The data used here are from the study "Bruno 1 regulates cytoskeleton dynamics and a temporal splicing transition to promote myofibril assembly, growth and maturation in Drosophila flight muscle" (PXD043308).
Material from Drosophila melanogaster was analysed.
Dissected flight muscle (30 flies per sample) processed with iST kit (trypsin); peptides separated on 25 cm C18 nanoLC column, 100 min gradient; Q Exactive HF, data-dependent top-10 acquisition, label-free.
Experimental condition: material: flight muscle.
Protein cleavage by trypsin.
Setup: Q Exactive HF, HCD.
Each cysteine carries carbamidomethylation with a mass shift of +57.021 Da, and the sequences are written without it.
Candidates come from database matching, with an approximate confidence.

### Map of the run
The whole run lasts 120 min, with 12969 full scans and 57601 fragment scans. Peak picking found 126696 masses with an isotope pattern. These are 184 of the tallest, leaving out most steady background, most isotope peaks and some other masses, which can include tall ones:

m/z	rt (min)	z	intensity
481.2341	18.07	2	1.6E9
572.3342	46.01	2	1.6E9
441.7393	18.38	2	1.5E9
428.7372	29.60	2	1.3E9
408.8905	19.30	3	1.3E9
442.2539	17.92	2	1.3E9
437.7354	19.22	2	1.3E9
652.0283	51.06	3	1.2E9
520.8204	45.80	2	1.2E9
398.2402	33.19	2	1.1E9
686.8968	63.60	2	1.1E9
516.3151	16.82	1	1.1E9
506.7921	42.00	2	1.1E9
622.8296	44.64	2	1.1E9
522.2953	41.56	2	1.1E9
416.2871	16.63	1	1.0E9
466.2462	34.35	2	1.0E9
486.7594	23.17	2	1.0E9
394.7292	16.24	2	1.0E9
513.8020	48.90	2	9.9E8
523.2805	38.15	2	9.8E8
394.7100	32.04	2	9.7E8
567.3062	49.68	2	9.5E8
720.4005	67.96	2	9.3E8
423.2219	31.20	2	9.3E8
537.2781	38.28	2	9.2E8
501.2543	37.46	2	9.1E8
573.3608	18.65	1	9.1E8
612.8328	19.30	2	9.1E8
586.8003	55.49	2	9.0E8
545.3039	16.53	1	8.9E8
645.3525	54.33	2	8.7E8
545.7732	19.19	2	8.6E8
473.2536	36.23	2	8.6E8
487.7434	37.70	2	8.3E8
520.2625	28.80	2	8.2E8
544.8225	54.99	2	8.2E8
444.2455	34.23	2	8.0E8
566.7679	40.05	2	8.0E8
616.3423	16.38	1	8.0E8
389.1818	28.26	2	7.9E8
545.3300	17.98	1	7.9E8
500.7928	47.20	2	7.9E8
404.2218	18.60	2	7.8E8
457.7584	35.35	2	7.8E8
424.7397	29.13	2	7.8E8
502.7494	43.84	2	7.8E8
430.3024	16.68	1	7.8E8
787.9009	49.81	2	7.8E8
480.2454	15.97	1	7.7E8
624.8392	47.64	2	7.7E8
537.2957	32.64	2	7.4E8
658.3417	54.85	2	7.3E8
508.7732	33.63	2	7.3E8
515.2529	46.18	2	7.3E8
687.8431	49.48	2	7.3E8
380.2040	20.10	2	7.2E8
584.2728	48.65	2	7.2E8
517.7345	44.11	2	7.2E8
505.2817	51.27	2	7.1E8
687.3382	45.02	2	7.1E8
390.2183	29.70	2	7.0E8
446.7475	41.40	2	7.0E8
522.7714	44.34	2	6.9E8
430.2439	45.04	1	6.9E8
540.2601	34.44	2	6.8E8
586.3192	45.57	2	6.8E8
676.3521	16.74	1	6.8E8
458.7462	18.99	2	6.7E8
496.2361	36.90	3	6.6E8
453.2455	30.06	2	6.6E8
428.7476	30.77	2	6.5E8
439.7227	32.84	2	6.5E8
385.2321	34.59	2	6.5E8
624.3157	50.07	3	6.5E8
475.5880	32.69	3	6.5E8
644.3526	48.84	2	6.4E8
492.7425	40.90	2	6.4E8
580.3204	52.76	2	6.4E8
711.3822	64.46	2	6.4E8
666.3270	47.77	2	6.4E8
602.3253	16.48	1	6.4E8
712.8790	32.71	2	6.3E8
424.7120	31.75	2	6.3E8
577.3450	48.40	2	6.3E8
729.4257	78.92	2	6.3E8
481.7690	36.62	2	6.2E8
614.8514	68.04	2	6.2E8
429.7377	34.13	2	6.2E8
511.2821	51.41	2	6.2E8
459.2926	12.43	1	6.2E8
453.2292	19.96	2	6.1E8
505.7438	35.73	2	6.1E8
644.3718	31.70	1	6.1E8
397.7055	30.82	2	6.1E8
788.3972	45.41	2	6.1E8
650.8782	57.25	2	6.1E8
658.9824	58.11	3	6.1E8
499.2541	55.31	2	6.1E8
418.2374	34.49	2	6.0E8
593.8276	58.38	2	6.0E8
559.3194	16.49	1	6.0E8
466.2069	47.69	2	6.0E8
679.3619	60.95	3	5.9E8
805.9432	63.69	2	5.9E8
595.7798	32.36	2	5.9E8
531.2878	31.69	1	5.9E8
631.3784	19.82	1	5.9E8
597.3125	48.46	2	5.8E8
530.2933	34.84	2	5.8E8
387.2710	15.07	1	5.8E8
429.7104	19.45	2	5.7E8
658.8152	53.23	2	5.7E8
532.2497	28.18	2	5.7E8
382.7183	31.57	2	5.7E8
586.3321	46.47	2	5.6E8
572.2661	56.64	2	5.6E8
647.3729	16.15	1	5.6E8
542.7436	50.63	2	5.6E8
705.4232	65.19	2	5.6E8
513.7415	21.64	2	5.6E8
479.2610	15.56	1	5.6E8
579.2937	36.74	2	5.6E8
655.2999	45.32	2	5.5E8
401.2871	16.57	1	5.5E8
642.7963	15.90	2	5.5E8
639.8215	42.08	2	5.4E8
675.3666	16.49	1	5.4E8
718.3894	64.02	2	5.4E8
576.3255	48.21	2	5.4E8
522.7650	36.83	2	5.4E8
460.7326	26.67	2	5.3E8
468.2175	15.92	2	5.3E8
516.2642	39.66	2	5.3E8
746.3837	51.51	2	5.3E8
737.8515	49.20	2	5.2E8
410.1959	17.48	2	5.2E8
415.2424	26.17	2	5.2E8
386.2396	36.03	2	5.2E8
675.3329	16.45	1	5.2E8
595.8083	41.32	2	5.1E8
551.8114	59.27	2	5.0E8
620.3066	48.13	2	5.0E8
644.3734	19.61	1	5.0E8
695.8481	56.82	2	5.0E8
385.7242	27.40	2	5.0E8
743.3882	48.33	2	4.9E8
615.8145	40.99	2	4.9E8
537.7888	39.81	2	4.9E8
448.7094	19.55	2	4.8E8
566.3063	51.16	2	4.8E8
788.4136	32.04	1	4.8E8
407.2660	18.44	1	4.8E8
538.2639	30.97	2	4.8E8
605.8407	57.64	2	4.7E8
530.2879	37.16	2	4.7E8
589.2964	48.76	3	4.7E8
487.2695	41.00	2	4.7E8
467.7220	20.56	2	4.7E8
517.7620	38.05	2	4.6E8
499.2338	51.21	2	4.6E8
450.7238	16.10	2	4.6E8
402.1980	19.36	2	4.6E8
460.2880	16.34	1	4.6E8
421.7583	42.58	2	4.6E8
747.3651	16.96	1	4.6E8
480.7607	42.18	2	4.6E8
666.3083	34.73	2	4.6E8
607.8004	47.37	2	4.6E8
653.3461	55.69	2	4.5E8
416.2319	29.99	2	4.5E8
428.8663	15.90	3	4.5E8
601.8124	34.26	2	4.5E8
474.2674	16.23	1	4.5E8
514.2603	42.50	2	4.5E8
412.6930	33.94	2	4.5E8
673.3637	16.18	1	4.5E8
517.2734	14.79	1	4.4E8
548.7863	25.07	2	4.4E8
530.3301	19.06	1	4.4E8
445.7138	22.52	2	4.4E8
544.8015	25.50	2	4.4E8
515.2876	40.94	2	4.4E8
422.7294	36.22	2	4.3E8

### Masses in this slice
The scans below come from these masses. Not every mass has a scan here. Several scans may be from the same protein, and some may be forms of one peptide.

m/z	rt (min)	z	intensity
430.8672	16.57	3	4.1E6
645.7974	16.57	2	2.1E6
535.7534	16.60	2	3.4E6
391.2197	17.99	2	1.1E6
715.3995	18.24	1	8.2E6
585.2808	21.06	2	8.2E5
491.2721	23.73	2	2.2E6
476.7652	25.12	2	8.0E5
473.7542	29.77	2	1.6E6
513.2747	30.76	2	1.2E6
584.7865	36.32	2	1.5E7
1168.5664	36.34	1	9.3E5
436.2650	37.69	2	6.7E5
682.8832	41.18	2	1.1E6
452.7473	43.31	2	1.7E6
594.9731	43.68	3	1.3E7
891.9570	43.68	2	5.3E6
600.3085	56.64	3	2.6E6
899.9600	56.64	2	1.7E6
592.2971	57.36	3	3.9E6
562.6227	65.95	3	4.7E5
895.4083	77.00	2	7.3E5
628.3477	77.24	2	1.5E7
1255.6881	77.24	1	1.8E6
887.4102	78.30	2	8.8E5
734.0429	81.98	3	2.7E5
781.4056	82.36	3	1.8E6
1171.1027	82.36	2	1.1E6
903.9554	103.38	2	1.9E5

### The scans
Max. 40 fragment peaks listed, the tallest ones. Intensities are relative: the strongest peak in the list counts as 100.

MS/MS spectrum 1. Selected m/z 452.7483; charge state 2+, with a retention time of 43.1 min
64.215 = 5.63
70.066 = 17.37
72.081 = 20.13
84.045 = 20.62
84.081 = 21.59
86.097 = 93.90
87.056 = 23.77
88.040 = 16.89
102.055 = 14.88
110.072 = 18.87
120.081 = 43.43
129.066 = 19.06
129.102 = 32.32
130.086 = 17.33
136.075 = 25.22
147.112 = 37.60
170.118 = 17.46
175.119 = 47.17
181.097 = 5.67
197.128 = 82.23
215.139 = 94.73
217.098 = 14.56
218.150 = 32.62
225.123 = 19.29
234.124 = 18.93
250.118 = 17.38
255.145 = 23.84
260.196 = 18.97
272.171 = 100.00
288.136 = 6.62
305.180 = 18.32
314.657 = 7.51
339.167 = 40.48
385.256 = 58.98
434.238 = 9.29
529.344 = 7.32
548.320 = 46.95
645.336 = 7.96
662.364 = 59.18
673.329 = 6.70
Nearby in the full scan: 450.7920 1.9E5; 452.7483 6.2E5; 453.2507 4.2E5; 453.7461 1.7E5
Sequences that fit:
1. EINYLPR, probability 99%
Source protein: Large ribosomal subunit protein uL24m (mRpL24, Q9VMY1)
Fragment ions:
272.171	y2
215.139	a2
86.097	L/I immonium
662.364	y5
385.256	y3
175.119	y1
548.320	y4
339.167	b3-H2O
136.075	Y immonium
255.145	y2-NH3
87.056	N immonium
84.045	E-H2O immonium
225.123	b2-H2O
70.066	P immonium
102.055	a1
645.336	y5-NH3

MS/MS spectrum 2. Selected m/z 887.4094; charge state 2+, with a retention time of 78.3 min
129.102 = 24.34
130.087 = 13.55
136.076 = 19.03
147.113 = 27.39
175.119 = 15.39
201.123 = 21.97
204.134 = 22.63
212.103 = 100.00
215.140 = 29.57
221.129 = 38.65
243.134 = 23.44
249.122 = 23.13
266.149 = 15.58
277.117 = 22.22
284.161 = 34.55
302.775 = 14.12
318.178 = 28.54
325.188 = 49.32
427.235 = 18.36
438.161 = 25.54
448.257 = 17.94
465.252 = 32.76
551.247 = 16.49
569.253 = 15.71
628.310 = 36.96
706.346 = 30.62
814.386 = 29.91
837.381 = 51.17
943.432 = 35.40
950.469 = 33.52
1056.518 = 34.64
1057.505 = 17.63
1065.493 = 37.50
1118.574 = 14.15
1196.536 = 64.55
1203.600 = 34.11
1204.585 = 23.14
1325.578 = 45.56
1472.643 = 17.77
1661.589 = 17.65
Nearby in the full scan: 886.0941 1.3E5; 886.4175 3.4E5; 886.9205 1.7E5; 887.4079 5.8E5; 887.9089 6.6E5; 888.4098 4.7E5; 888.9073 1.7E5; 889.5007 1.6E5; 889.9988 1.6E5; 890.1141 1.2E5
Sequences that fit:
1. LSTFEMDIMEEMGIK, probability 99%
Source protein: Large ribosomal subunit protein uL24m (mRpL24, Q9VMY1)
Fragment ions:
1196.536	y10
837.381	y7
1325.578	y11
1065.493	y9
284.161	b3-H2O
950.469	y8
706.346	y6
147.113	y1
129.102	y1-H2O
201.123	b2
448.257	y4
1472.643	y12
130.087	y1-NH3
Looks chimeric with: EDPNLFIEWYFNGK, charge 2, m/z 886.42; its peaks: y2 204.134, y3 318.178, b5 569.253, y5 628.310, y6 814.386, y7 943.432, y8 1056.518

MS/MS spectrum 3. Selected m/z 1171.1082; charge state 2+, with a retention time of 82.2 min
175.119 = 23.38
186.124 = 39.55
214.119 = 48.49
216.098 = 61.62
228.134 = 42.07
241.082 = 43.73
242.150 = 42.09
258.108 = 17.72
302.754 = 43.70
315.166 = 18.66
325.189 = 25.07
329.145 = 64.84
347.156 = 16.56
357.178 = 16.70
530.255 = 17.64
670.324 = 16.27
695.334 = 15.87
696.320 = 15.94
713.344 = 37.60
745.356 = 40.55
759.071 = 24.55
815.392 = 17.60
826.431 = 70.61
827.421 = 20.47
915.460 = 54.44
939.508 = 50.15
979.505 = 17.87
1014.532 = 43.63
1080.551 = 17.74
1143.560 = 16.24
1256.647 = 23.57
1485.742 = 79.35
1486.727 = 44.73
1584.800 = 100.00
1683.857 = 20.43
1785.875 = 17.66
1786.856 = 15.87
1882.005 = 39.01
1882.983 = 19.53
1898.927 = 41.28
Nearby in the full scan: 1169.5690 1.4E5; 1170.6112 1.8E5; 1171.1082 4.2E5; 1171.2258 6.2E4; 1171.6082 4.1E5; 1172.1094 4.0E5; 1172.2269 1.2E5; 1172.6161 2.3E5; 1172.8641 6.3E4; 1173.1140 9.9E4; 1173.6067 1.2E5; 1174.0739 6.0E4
Sequences that fit:
1. LQTVNTVVNDLEVAVNNLNDR picked at isotope +1, probability 75%
2. LQTVN[Deamidated]TVVNDLEVAVNNLNDR, probability 20%
Source protein: GH18178p (CG16826, Q8MR56)
Fragment ions for the first candidate:
1584.800	y14
1485.742	y13
826.431	y7-H2O
329.145	int(VND)
216.098	int(NT)
915.460	y8
214.119	int(VN)
1014.532	y9
242.150	b2
228.134	int(NL)
1898.927	y17
745.356	y6
186.124	int(VN-CO)
325.189	b3-H2O
1256.647	y11
175.119	y1
1683.857	y15
315.166	int(TVN)
1143.560	y10

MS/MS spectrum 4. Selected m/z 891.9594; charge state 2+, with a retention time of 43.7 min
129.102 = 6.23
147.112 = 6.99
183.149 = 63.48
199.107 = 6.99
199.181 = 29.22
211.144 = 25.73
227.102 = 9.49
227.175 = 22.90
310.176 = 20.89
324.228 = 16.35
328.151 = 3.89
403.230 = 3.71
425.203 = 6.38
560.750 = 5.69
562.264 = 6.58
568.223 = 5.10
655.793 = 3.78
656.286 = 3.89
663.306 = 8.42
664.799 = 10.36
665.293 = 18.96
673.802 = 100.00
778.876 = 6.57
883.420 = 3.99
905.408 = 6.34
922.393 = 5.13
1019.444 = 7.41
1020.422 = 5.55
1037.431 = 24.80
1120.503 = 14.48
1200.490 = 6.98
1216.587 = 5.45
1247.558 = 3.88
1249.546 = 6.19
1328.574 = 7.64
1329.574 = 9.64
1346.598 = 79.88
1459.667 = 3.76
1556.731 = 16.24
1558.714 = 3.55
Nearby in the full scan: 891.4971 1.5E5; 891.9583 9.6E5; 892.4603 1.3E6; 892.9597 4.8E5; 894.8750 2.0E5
Sequences that fit:
1. IIPIPETNNQTHDYK, probability 99%
Source protein: Large ribosomal subunit protein uL24m (mRpL24, Q9VMY1)
Fragment ions:
673.802	y11(2+)
1346.598	y11
183.149	int(IP-CO)
199.181	a2
211.144	int(IP)
227.175	b2
310.176	y2
665.293	y11-NH3(2+)
324.228	b3
1556.731	y13
1120.503	y9
664.799	y11-H2O(2+)
1329.574	y11-NH3
227.102	int(PE)
663.306	y5
1328.574	y11-H2O
1019.444	y8
147.112	y1
199.107	int(PE-CO)
562.264	y4
778.876	y13(2+)
425.203	y3
905.408	y7
129.102	y1-H2O
1249.546	y10
560.750	y9(2+)
328.151	int(PET)
1459.667	y12

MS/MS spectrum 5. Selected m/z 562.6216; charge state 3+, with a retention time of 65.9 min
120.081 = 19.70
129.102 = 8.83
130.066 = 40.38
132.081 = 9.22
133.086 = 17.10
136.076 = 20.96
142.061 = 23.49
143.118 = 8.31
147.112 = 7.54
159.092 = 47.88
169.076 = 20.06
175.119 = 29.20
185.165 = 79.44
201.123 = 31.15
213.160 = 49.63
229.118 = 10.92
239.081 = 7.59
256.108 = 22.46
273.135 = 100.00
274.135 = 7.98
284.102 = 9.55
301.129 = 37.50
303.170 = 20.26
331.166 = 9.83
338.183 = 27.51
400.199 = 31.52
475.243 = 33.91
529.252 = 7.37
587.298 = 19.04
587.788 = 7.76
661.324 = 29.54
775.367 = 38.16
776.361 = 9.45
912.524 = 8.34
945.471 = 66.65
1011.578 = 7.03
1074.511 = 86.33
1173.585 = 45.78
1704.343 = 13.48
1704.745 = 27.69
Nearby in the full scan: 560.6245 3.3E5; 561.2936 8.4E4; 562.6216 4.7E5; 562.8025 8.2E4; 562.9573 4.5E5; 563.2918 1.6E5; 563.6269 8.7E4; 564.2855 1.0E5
Sequences that fit:
1. NWVIVEGLNWHYR, probability 99%
Source protein: Large ribosomal subunit protein uL24m (mRpL24, Q9VMY1)
Fragment ions:
273.135	a2
1074.511	y8
185.165	int(VI-CO)
945.471	y7
213.160	int(VI)
159.092	W immonium
1173.585	y9
775.367	y5
301.129	b2
475.243	y3
400.199	b3
201.123	int(VE-CO)
661.324	y4
175.119	y1
338.183	y2
136.076	Y immonium
587.298	y9(2+)
229.118	int(VE)
331.166	y4(2+)
284.102	b2-NH3
529.252	y8-NH3(2+)

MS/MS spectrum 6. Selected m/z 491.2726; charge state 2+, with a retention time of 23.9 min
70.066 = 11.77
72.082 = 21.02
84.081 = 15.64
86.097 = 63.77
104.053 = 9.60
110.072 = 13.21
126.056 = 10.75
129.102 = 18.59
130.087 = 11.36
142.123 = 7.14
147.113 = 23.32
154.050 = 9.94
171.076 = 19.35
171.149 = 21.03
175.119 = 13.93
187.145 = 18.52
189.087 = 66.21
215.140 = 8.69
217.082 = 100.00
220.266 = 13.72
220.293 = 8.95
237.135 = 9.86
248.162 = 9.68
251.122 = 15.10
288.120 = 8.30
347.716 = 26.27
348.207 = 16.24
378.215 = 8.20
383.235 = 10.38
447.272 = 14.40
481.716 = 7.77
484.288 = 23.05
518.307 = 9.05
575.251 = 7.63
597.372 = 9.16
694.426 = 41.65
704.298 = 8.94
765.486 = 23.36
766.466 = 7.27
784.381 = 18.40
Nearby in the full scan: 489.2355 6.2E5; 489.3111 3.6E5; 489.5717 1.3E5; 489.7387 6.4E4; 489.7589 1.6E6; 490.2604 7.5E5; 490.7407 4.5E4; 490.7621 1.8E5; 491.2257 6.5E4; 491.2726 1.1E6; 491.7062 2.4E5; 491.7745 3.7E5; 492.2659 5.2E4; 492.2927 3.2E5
Sequences that fit:
1. SEAPLHVTK, probability 99%
Source protein: Large ribosomal subunit protein uL24m (mRpL24, Q9VMY1)
Fragment ions:
217.082	b2
189.087	a2
86.097	L/I immonium
694.426	y6
347.716	y6(2+)
147.113	y1
484.288	y4
72.082	V immonium
129.102	y1-H2O
84.081	K-NH3 immonium
447.272	int(PLHV)
110.072	H immonium
70.066	P immonium
130.087	y1-NH3
383.235	y7(2+)
237.135	int(HV)
248.162	y2
597.372	y5
288.120	b3

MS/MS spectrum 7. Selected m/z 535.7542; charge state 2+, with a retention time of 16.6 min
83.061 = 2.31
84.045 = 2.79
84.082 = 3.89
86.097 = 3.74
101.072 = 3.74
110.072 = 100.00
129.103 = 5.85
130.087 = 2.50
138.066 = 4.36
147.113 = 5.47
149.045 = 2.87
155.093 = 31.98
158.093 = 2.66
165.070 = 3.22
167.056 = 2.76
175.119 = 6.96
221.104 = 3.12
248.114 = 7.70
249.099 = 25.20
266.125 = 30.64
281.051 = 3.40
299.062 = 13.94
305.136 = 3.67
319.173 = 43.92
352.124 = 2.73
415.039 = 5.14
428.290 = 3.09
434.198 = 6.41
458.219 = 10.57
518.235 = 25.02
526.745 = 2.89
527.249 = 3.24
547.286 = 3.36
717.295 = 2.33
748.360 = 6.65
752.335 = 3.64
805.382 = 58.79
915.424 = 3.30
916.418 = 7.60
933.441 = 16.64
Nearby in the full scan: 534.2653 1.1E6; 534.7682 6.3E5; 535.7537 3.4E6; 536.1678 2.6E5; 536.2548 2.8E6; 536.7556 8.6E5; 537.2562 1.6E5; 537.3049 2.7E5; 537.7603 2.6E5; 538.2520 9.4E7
Sequences that fit:
1. HQGGGSLDGSR, probability 99%
Source protein: Sarcomere length short, isoform H (sals, A0A0B4LI42)
Fragment ions:
110.072	H immonium
805.382	y9
319.173	y3
266.125	b2
249.099	b2-NH3
933.441	y10
458.219	y10-H2O(2+)
248.114	b2-H2O
916.418	y10-NH3
175.119	y1
748.360	y8
434.198	y4
101.072	Q immonium
86.097	L/I immonium
305.136	b3-H2O
752.335	b8
547.286	y5
915.424	y10-H2O
527.249	prec-H2O(2+)+i
526.745	prec-H2O(2+)
84.045	Q-NH3 immonium
158.093	y1-NH3

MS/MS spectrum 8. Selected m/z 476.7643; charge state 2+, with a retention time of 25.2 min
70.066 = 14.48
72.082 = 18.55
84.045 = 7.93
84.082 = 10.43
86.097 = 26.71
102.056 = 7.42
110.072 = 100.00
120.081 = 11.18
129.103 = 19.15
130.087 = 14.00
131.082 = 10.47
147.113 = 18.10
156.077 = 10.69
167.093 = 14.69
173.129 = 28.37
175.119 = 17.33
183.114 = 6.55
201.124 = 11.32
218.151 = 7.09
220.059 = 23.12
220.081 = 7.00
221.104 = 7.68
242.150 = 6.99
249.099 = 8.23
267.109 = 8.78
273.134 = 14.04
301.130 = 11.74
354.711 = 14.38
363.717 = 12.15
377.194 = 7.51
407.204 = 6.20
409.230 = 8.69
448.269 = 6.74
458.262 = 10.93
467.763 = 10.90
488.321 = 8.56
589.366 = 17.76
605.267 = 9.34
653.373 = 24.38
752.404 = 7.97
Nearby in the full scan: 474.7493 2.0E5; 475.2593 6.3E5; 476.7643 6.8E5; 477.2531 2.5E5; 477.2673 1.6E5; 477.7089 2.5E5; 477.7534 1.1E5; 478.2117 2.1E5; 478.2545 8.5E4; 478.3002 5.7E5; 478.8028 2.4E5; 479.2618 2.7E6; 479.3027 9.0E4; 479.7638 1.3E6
Sequences that fit: no confident match

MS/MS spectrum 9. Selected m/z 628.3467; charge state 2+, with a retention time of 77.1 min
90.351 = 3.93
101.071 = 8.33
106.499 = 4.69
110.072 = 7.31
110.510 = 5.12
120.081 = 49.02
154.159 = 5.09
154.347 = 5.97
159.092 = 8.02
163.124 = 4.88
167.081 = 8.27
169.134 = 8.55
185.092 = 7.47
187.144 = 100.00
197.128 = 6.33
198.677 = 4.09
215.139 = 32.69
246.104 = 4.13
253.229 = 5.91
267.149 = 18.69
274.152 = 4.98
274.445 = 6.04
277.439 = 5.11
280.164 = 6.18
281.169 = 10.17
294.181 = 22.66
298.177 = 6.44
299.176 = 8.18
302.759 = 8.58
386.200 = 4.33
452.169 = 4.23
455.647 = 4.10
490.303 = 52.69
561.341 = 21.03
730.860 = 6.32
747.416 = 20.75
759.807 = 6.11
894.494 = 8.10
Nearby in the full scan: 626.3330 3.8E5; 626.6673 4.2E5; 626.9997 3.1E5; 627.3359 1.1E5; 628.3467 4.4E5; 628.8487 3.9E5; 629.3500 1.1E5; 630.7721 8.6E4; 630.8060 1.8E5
Sequences that fit:
1. TIFFWAPVFK, probability 99%
Source protein: Mitochondrial pyruvate carrier (Mpc2a, Q9VHB1)
Fragment ions:
187.144	a2
490.303	y4
120.081	F immonium
215.139	b2
294.181	y2
561.341	y5
747.416	y6
894.494	y7
159.092	W immonium
197.128	b2-H2O

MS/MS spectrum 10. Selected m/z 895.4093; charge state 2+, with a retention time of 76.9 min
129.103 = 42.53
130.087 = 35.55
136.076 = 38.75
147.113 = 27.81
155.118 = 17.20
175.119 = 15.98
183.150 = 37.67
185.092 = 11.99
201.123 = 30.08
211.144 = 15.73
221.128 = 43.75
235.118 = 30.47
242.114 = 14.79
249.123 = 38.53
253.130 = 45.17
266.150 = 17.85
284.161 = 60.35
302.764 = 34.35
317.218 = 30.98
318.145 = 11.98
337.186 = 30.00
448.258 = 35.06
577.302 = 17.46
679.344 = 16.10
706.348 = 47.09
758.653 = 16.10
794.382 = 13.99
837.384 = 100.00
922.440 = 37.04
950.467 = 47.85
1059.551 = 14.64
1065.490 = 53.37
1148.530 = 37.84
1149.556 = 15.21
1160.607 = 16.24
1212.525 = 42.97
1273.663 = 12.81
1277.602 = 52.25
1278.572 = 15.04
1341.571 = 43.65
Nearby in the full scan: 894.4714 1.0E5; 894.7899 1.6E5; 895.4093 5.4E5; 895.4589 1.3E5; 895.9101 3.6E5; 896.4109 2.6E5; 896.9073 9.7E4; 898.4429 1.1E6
Compared with scan 2, the neutral mass is about 16.00 Da heavier. The peaks in common include that scan's b2, y1, y4, y6, y7, y8 and y9. Shifted by that mass: scan 2's y10 to 1212.525, y11 to 1341.571.
Sequences that fit:
1. LSTFEM[Oxidation]DIMEEMGIK, probability 99%
Source protein: Large ribosomal subunit protein uL24m (mRpL24, Q9VMY1)
Fragment ions:
837.384	y7
284.161	b3-H2O
1065.490	y9
950.467	y8
706.348	y6
221.128	int(TF-CO)
1341.571	y11
1212.525	y10
129.103	y1-H2O
249.123	int(TF)
1148.530	y10-CH4SO
130.087	y1-NH3
448.258	y4
317.218	y3
201.123	b2
147.113	y1
577.302	y5

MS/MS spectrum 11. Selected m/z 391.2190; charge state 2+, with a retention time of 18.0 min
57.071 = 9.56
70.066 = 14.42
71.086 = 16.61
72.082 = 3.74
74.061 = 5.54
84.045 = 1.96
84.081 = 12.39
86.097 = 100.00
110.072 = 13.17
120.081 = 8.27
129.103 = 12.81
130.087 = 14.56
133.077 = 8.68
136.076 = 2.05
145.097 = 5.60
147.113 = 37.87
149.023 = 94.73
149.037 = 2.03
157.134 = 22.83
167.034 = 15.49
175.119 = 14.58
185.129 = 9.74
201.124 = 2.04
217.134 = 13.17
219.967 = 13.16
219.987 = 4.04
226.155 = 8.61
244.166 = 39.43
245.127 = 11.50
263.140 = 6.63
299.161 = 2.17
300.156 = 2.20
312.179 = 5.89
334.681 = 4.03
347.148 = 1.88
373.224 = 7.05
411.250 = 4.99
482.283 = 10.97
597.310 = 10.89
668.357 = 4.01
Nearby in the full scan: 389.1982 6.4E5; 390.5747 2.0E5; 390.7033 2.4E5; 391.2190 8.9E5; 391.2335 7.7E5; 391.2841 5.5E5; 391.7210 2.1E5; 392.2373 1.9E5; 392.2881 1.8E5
Sequences that fit:
1. IADAVHR, probability 99%
Source protein: GH18178p (CG16826, Q8MR56)
Fragment ions:
86.097	L/I immonium
157.134	a2
175.119	y1
110.072	H immonium
482.283	y4
597.310	y5
185.129	b2
312.179	y2
411.250	y3
334.681	y6(2+)
668.357	y6
72.082	V immonium
300.156	b3
299.161	y5(2+)

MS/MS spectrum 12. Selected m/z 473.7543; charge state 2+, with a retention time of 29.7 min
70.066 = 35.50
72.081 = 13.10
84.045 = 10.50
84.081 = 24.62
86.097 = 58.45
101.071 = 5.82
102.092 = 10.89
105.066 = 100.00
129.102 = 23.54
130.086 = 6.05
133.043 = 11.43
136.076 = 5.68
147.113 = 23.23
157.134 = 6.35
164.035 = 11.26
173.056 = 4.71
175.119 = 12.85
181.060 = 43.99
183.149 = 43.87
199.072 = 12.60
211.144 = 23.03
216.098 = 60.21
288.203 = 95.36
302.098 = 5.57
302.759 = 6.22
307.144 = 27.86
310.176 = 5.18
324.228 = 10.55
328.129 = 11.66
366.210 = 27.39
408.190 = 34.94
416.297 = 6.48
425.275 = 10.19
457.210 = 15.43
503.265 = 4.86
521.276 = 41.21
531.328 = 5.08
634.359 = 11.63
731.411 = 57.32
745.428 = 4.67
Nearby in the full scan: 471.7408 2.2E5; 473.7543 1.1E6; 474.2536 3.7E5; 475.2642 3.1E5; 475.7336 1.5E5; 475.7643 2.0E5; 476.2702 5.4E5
Sequences that fit:
1. SQPILTCK, probability 99%
Source protein: Sarcomere length short, isoform H (sals, A0A0B4LI42)
Fragment ions:
216.098	b2
86.097	L/I immonium
731.411	y6
183.149	int(PI-CO)
521.276	y4
70.066	P immonium
408.190	y3
307.144	y2
366.210	y6(2+)
84.081	K-NH3 immonium
129.102	y1-H2O
147.113	y1
211.144	int(PI)
199.072	b2-NH3
634.359	y5
133.043	C(cam) immonium
324.228	int(PIL)
84.045	Q-NH3 immonium
425.275	int(PILT)
130.086	y1-NH3
101.071	Q immonium
503.265	y4-H2O

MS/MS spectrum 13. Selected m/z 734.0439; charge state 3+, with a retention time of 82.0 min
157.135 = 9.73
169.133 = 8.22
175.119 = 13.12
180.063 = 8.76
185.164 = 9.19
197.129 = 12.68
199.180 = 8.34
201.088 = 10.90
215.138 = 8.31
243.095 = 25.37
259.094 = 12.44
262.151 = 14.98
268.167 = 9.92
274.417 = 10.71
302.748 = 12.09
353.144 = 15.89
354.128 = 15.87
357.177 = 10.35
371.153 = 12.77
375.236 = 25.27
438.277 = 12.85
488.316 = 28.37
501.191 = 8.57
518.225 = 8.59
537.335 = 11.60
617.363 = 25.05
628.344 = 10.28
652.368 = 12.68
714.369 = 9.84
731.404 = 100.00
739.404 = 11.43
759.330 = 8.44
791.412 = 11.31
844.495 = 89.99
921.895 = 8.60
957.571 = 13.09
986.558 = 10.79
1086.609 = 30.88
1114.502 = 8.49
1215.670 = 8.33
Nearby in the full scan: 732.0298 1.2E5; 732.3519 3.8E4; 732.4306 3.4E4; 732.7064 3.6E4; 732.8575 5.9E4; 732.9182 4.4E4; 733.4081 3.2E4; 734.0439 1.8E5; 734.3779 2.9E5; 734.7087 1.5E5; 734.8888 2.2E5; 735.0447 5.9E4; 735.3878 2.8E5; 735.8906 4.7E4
Sequences that fit:
1. LTNGVGNEEAEEIINELLSR, probability 99%
Source protein: GH18178p (CG16826, Q8MR56)
Fragment ions:
731.404	y6
844.495	y7
1086.609	y9
488.316	y4
375.236	y3
617.363	y5
262.151	y2
175.119	y1
957.571	y8
197.129	b2-H2O
259.094	int(EE)
201.088	int(EA)
357.177	int(INE)
714.369	y6-NH3
1114.502	b11
1215.670	y10
215.138	b2

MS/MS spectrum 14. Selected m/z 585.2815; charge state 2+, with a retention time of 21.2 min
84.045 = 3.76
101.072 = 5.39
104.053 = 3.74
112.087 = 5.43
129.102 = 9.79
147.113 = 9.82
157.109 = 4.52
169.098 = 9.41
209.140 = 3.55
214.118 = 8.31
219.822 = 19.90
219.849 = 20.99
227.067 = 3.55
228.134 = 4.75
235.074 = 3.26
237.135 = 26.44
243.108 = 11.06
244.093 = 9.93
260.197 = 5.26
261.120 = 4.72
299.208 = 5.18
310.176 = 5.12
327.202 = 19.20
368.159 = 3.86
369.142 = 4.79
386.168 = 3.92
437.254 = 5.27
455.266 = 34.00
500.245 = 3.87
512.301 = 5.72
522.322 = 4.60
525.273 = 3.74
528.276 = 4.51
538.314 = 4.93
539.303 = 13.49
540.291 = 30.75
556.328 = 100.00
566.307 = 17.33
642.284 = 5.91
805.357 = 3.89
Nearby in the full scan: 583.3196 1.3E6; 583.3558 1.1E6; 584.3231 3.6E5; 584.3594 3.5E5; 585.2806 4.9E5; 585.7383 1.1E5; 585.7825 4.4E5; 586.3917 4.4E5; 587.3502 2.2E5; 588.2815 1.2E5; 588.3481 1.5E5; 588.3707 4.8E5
Sequences that fit:
1. QEQQQPAVQN, probability 65%
Source protein: Mitochondrial pyruvate carrier (Mpc2a, Q9VHB1), if the peptide is right
Fragment ions:
243.108	y2-H2O
244.093	y2-NH3
642.284	b5
101.072	a1
369.142	b3-NH3
261.120	y2
528.276	y5
386.168	b3
368.159	b3-H2O
84.045	E-H2O immonium

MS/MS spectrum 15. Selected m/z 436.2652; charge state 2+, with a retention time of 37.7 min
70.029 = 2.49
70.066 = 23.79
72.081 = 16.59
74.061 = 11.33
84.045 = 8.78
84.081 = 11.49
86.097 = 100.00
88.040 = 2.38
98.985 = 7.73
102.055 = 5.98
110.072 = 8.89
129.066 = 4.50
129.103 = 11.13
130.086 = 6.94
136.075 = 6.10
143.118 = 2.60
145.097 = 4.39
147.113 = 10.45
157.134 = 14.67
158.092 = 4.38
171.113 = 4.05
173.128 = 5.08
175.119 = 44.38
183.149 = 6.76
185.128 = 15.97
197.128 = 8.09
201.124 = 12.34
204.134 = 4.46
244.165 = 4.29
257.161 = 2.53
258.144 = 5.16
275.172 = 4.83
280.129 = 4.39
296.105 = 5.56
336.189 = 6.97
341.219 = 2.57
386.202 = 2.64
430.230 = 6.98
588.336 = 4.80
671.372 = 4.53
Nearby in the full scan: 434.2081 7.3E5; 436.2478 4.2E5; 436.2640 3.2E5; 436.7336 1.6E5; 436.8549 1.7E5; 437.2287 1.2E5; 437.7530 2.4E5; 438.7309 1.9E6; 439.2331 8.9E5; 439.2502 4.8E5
Sequences that fit:
1. IAVALEQK, probability 99%
Source protein: Uncharacterized protein, isoform M (CG8154, M9PF57)
Fragment ions:
86.097	L/I immonium
72.081	V immonium
185.128	b2
157.134	a2
84.081	K-NH3 immonium
129.103	y1-H2O
147.113	y1
84.045	E-H2O immonium
130.086	y1-NH3
102.055	E immonium
258.144	y2-NH3
275.172	y2
588.336	y5
171.113	int(AV)
386.202	y3-H2O
143.118	int(AV-CO)
257.161	y2-H2O

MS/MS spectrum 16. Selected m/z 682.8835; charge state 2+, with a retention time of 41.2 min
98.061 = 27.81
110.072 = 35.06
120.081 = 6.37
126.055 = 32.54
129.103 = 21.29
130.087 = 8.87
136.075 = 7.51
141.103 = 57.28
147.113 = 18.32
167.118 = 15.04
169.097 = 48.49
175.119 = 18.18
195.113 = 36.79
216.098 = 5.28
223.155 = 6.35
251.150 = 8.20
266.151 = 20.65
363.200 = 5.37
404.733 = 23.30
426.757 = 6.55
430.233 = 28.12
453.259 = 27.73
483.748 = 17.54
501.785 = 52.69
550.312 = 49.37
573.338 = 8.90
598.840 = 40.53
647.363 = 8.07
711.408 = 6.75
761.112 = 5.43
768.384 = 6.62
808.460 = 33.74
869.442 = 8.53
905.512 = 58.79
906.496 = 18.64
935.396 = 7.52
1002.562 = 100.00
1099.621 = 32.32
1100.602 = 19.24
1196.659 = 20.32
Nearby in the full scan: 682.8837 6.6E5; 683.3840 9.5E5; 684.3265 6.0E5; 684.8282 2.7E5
Sequences that fit:
1. APPPPPPPLAPGEK, probability 99%
Source protein: Sarcomere length short, isoform H (sals, A0A0B4LI42)
Fragment ions:
1002.562	y10
905.512	y9
141.103	a2
501.785	y10(2+)
550.312	y11(2+)
169.097	b2
598.840	y12(2+)
195.113	int(PP)
808.460	y8
1099.621	y11
430.233	y4
453.259	y9(2+)
404.733	y8(2+)
129.103	y1-H2O
266.151	b3
1196.659	y12
147.113	y1
167.118	int(PP-CO)
573.338	int(PPPPLA)
130.087	y1-NH3
647.363	y13(2+)
711.408	y7
363.200	b4

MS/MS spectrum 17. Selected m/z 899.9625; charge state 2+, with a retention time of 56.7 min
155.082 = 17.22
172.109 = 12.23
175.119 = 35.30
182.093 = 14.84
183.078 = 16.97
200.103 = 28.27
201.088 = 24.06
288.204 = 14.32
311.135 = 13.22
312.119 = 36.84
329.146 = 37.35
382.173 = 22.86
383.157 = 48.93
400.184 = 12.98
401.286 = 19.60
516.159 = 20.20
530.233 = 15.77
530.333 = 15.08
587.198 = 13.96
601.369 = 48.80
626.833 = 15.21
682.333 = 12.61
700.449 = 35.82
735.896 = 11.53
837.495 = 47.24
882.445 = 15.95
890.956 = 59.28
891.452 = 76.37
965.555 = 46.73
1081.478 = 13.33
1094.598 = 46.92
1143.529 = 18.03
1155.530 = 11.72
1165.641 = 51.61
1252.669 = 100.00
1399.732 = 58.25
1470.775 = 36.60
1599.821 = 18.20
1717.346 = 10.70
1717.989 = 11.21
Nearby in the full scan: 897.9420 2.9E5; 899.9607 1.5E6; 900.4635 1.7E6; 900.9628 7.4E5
Sequences that fit:
1. QAEAFSAEQHVAEILR, probability 99%
Source protein: Isoform B of Pyruvate dehydrogenase E1 component subunit beta, mitochondrial (Pdhb, Q7K5K3-2)
Fragment ions:
1252.669	y11
891.452	prec-NH3(2+)
890.956	prec-H2O(2+)
1399.732	y12
1165.641	y10
383.157	b4-NH3
601.369	y5
837.495	y7
1094.598	y9
965.555	y8
329.146	b3
312.119	b3-NH3
1470.775	y13
175.119	y1
200.103	b2
201.088	int(AE)
382.173	b4-H2O
401.286	y3
1599.821	y14
183.078	b2-NH3
626.833	y11(2+)
530.333	y4
182.093	b2-H2O
288.204	y2
1081.478	b10-H2O
311.135	b3-H2O
400.184	b4
172.109	a2
735.896	y13(2+)

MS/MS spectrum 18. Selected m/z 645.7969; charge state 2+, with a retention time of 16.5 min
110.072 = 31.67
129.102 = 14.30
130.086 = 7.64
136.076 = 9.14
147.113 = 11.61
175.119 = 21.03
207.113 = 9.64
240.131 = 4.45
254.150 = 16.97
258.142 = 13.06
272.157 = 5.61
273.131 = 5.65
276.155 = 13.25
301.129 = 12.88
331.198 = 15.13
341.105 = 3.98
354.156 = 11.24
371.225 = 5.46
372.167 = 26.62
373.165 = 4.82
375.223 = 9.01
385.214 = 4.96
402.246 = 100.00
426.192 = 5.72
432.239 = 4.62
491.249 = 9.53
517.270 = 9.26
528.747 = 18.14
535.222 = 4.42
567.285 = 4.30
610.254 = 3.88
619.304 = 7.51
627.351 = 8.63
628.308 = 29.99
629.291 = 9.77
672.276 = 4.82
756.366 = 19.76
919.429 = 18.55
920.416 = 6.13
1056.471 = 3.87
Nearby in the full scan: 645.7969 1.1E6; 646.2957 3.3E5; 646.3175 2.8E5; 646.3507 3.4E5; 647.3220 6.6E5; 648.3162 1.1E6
Sequences that fit:
1. AYHYHQSQEK, probability 99%
Source protein: Mitochondrial pyruvate carrier (Mpc2a, Q9VHB1)
Fragment ions:
110.072	H immonium
372.167	b3
756.366	y6
919.429	y7
528.747	y8(2+)
129.102	y1-H2O
276.155	y2
258.142	y2-H2O
301.129	int(YH)
147.113	y1
354.156	b3-H2O
207.113	a2
491.249	y4
136.076	Y immonium
130.086	y1-NH3
619.304	y5
535.222	b4
1056.471	y8

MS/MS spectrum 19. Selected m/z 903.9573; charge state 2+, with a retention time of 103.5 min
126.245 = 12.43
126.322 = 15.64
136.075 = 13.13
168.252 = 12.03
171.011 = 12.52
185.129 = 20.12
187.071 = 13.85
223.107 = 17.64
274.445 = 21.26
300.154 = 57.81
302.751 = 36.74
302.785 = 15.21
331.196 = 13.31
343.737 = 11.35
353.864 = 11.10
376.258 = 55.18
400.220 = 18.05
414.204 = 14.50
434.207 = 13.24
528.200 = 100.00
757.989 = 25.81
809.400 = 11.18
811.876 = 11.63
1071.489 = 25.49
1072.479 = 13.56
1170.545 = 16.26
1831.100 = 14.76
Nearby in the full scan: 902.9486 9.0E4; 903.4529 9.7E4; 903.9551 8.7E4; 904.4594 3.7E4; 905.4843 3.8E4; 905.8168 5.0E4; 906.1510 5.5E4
Sequences that fit:
1. ATNLQDELDAVIADLGF picked at isotope +2, probability 85%
Source protein: Sarcomere length short, isoform H (sals, A0A0B4LI42)
Fragment ions:
1071.489	b10
400.220	b4
223.107	y2
1170.545	b11

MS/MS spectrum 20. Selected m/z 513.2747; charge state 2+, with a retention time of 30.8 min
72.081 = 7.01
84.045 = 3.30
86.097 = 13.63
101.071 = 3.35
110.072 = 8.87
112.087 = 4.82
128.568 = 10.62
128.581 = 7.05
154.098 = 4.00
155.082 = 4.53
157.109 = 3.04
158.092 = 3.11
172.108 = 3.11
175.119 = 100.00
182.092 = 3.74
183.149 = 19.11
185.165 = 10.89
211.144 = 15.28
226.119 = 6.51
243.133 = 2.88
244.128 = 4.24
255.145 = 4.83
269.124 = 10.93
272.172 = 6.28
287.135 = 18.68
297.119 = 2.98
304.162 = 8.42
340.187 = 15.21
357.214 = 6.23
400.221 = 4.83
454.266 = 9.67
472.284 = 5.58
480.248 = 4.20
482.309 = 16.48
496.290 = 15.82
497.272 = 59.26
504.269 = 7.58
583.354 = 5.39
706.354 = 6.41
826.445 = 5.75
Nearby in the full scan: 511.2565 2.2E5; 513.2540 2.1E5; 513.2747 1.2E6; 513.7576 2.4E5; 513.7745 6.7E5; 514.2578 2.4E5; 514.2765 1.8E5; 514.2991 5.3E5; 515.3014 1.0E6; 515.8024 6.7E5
Sequences that fit:
1. QANETPLPR, probability 99%
Source protein: Isoform B of Pyruvate dehydrogenase E1 component subunit beta, mitochondrial (Pdhb, Q7K5K3-2)
Fragment ions:
175.119	y1
482.309	y4
86.097	L/I immonium
504.269	prec-H2O(2+)
272.172	y2
826.445	y7
583.354	y5
255.145	y2-NH3
112.087	R-NH3 immonium
182.092	b2-H2O
101.071	a1
84.045	E-H2O immonium
172.108	a2
158.092	y1-NH3
157.109	y1-H2O
297.119	b3-NH3

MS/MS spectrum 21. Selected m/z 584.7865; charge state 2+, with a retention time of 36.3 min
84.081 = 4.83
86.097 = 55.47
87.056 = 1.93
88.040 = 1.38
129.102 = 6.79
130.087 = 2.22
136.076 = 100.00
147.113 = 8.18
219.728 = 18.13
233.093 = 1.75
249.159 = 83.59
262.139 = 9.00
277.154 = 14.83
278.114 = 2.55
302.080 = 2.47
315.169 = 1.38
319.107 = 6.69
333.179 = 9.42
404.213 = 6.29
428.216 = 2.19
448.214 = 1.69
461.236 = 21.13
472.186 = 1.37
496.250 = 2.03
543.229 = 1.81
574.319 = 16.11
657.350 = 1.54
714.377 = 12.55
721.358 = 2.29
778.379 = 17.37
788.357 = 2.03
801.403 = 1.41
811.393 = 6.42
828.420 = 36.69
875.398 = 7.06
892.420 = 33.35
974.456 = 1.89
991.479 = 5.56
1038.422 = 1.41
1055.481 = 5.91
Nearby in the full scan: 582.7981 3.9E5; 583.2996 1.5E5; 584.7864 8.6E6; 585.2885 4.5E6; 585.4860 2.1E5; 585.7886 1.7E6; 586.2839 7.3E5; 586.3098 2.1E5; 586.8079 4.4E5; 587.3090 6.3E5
Sequences that fit:
1. LYNGM[Oxidation]IGAADK, probability 99%
Source protein: Mitochondrial pyruvate carrier (Mpc2a, Q9VHB1)
Fragment ions:
136.076	Y immonium
249.159	a2
86.097	L/I immonium
828.420	y9-CH4SO
892.420	y9
461.236	y5
778.379	y8
574.319	y6
277.154	b2
714.377	y8-CH4SO
333.179	y3
262.139	y2
147.113	y1
875.398	y9-NH3
129.102	y1-H2O
319.107	int(NGM[Oxidation])
404.213	y4
1055.481	y10
991.479	y10-CH4SO
84.081	K-NH3 immonium
278.114	int(YN)
721.358	y7
130.087	y1-NH3
87.056	N immonium
448.214	b4
315.169	y3-H2O
88.040	D immonium

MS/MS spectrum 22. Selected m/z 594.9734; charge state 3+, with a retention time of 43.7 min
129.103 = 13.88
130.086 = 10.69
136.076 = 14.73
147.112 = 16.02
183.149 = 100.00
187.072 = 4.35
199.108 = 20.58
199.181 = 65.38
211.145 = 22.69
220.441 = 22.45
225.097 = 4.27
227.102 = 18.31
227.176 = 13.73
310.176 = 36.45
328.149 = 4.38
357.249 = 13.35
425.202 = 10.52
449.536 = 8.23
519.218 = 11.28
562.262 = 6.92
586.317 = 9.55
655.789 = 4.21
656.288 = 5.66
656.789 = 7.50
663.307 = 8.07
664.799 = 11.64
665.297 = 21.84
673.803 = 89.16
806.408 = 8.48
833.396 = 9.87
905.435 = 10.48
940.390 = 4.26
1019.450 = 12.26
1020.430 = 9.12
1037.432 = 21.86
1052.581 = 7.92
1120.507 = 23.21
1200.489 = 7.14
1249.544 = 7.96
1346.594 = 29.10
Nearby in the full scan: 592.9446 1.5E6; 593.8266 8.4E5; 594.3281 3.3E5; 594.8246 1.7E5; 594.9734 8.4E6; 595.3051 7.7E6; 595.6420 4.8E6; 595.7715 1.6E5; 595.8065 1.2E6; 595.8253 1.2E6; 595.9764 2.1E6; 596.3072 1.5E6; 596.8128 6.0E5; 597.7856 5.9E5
The same neutral mass as scan 4, in a different charge state and at about the same time. Recurring here: that scan's y3, y4, y5, y8, y9, y10, y11 and y11(2+).
Sequences that fit:
1. IIPIPETNNQTHDYK, probability 99%
Source protein: Large ribosomal subunit protein uL24m (mRpL24, Q9VMY1)
Fragment ions:
183.149	int(IP-CO)
673.803	y11(2+)
199.181	a2
310.176	y2
1346.594	y11
1120.507	y9
211.145	int(IP)
199.108	int(PE-CO)
227.102	int(PE)
147.112	y1
136.076	Y immonium
129.103	y1-H2O
227.176	b2
1019.450	y8
664.799	y11-H2O(2+)
130.086	y1-NH3
425.202	y3
663.307	y5
1249.544	y10
562.262	y4
328.149	int(PET)

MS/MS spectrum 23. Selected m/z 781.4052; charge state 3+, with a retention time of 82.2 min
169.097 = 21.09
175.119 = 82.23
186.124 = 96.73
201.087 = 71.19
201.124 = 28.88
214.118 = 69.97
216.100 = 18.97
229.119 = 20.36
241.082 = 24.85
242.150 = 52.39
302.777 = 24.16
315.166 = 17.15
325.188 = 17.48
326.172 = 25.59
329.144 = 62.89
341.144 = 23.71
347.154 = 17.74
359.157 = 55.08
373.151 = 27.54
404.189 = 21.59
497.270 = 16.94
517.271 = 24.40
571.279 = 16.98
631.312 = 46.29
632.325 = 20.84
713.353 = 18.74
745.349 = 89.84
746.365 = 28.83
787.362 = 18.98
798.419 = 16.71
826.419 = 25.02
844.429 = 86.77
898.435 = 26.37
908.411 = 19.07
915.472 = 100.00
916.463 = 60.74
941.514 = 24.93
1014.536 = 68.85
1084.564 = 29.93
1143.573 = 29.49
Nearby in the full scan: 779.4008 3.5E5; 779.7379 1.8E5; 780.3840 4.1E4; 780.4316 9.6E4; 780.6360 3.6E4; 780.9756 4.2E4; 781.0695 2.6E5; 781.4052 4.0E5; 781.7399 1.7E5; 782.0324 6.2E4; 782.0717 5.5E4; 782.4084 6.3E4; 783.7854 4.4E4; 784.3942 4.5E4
Sequences that fit:
1. LQTVN[Deamidated]TVVNDLEVAVNNLNDR picked at isotope +1, probability 40%
2. LQTVNTVVN[Deamidated]DLEVAVNNLNDR picked at isotope +1, probability 30%
3. LQTVNTVVNDLEVAVNNLNDR picked at isotope +2, probability 20%
Source protein: GH18178p (CG16826, Q8MR56)
Fragment ions for the first candidate:
915.472	y8
186.124	int(VN-CO)
745.349	y6
844.429	y7
175.119	y1
214.118	int(VN)
1014.536	y9
329.144	int(VND)
242.150	b2
631.312	y5
1143.573	y10
201.124	int(TV)
898.435	y8-NH3
326.172	b3-NH3
826.419	y7-H2O
517.271	y4
404.189	y3
229.119	int(DL)
325.188	b3-H2O

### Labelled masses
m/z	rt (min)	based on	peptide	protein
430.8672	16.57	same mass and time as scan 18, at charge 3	AYHYHQSQEK	Mpc2a
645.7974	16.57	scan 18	AYHYHQSQEK	Mpc2a
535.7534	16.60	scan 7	HQGGGSLDGSR	sals
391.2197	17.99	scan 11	IADAVHR	GH18178p (Q8MR56)
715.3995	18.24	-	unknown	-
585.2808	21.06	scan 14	QEQQQPAVQN (uncertain)	Mpc2a, if the peptide is right
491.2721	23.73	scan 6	SEAPLHVTK	mRpL24
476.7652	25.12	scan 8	unknown	-
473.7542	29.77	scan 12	SQPILTCK	sals
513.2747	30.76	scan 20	QANETPLPR	Pdhb
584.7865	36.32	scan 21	LYNGM[Oxidation]IGAADK	Mpc2a
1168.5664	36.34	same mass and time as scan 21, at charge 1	LYNGM[Oxidation]IGAADK	Mpc2a
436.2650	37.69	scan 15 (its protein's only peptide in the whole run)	IAVALEQK	Uncharacterized protein, isoform M (M9PF57) (rests on one peptide)
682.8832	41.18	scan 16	APPPPPPPLAPGEK	sals
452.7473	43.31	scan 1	EINYLPR	mRpL24
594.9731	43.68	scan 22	IIPIPETNNQTHDYK	mRpL24
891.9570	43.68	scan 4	IIPIPETNNQTHDYK	mRpL24
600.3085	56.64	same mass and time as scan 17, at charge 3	QAEAFSAEQHVAEILR	Pdhb
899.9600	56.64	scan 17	QAEAFSAEQHVAEILR	Pdhb
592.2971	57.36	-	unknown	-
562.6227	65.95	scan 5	NWVIVEGLNWHYR	mRpL24
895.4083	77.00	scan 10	LSTFEM[Oxidation]DIMEEMGIK	mRpL24
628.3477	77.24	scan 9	TIFFWAPVFK	Mpc2a
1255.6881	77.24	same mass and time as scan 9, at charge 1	TIFFWAPVFK	Mpc2a
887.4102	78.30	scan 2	LSTFEMDIMEEMGIK	mRpL24
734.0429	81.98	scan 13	LTNGVGNEEAEEIINELLSR	GH18178p (Q8MR56)
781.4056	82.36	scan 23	LQTVN[Deamidated]TVVNDLEVAVNNLNDR picked at isotope +1 (uncertain)	GH18178p (Q8MR56)
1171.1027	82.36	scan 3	LQTVNTVVNDLEVAVNNLNDR picked at isotope +1 (uncertain)	GH18178p (Q8MR56)
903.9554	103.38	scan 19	ATNLQDELDAVIADLGF picked at isotope +2	sals

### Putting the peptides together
- Scans 1, 2, 4, 5, 6, 10 and 22: 5 peptides of Large ribosomal subunit protein uL24m (mRpL24, Q9VMY1). These scans cover residues 36-42, 112-124, 139-147, 182-196 and 222-236 of its 247 residues.
- Scans 3, 11, 13 and 23: 3 peptides of GH18178p (CG16826, Q8MR56). These scans cover residues 85-91, 134-154 and 184-203 of its 343 residues.
- Scans 7, 12, 16 and 19: 4 peptides of Sarcomere length short, isoform H (sals, A0A0B4LI42). These scans cover residues 27-40, 86-93, 370-380 and 583-599 of its 599 residues.
- Scans 9, 18 and 21: 3 peptides of Mitochondrial pyruvate carrier (Mpc2a, Q9VHB1). These scans cover residues 31-41, 59-68 and 133-142 of its 154 residues. Scan 14 may belong here too.
- Scans 17 and 20: 2 peptides of Isoform B of Pyruvate dehydrogenase E1 component subunit beta, mitochondrial (Pdhb, Q7K5K3-2). These scans cover residues 230-254 of its 273 residues.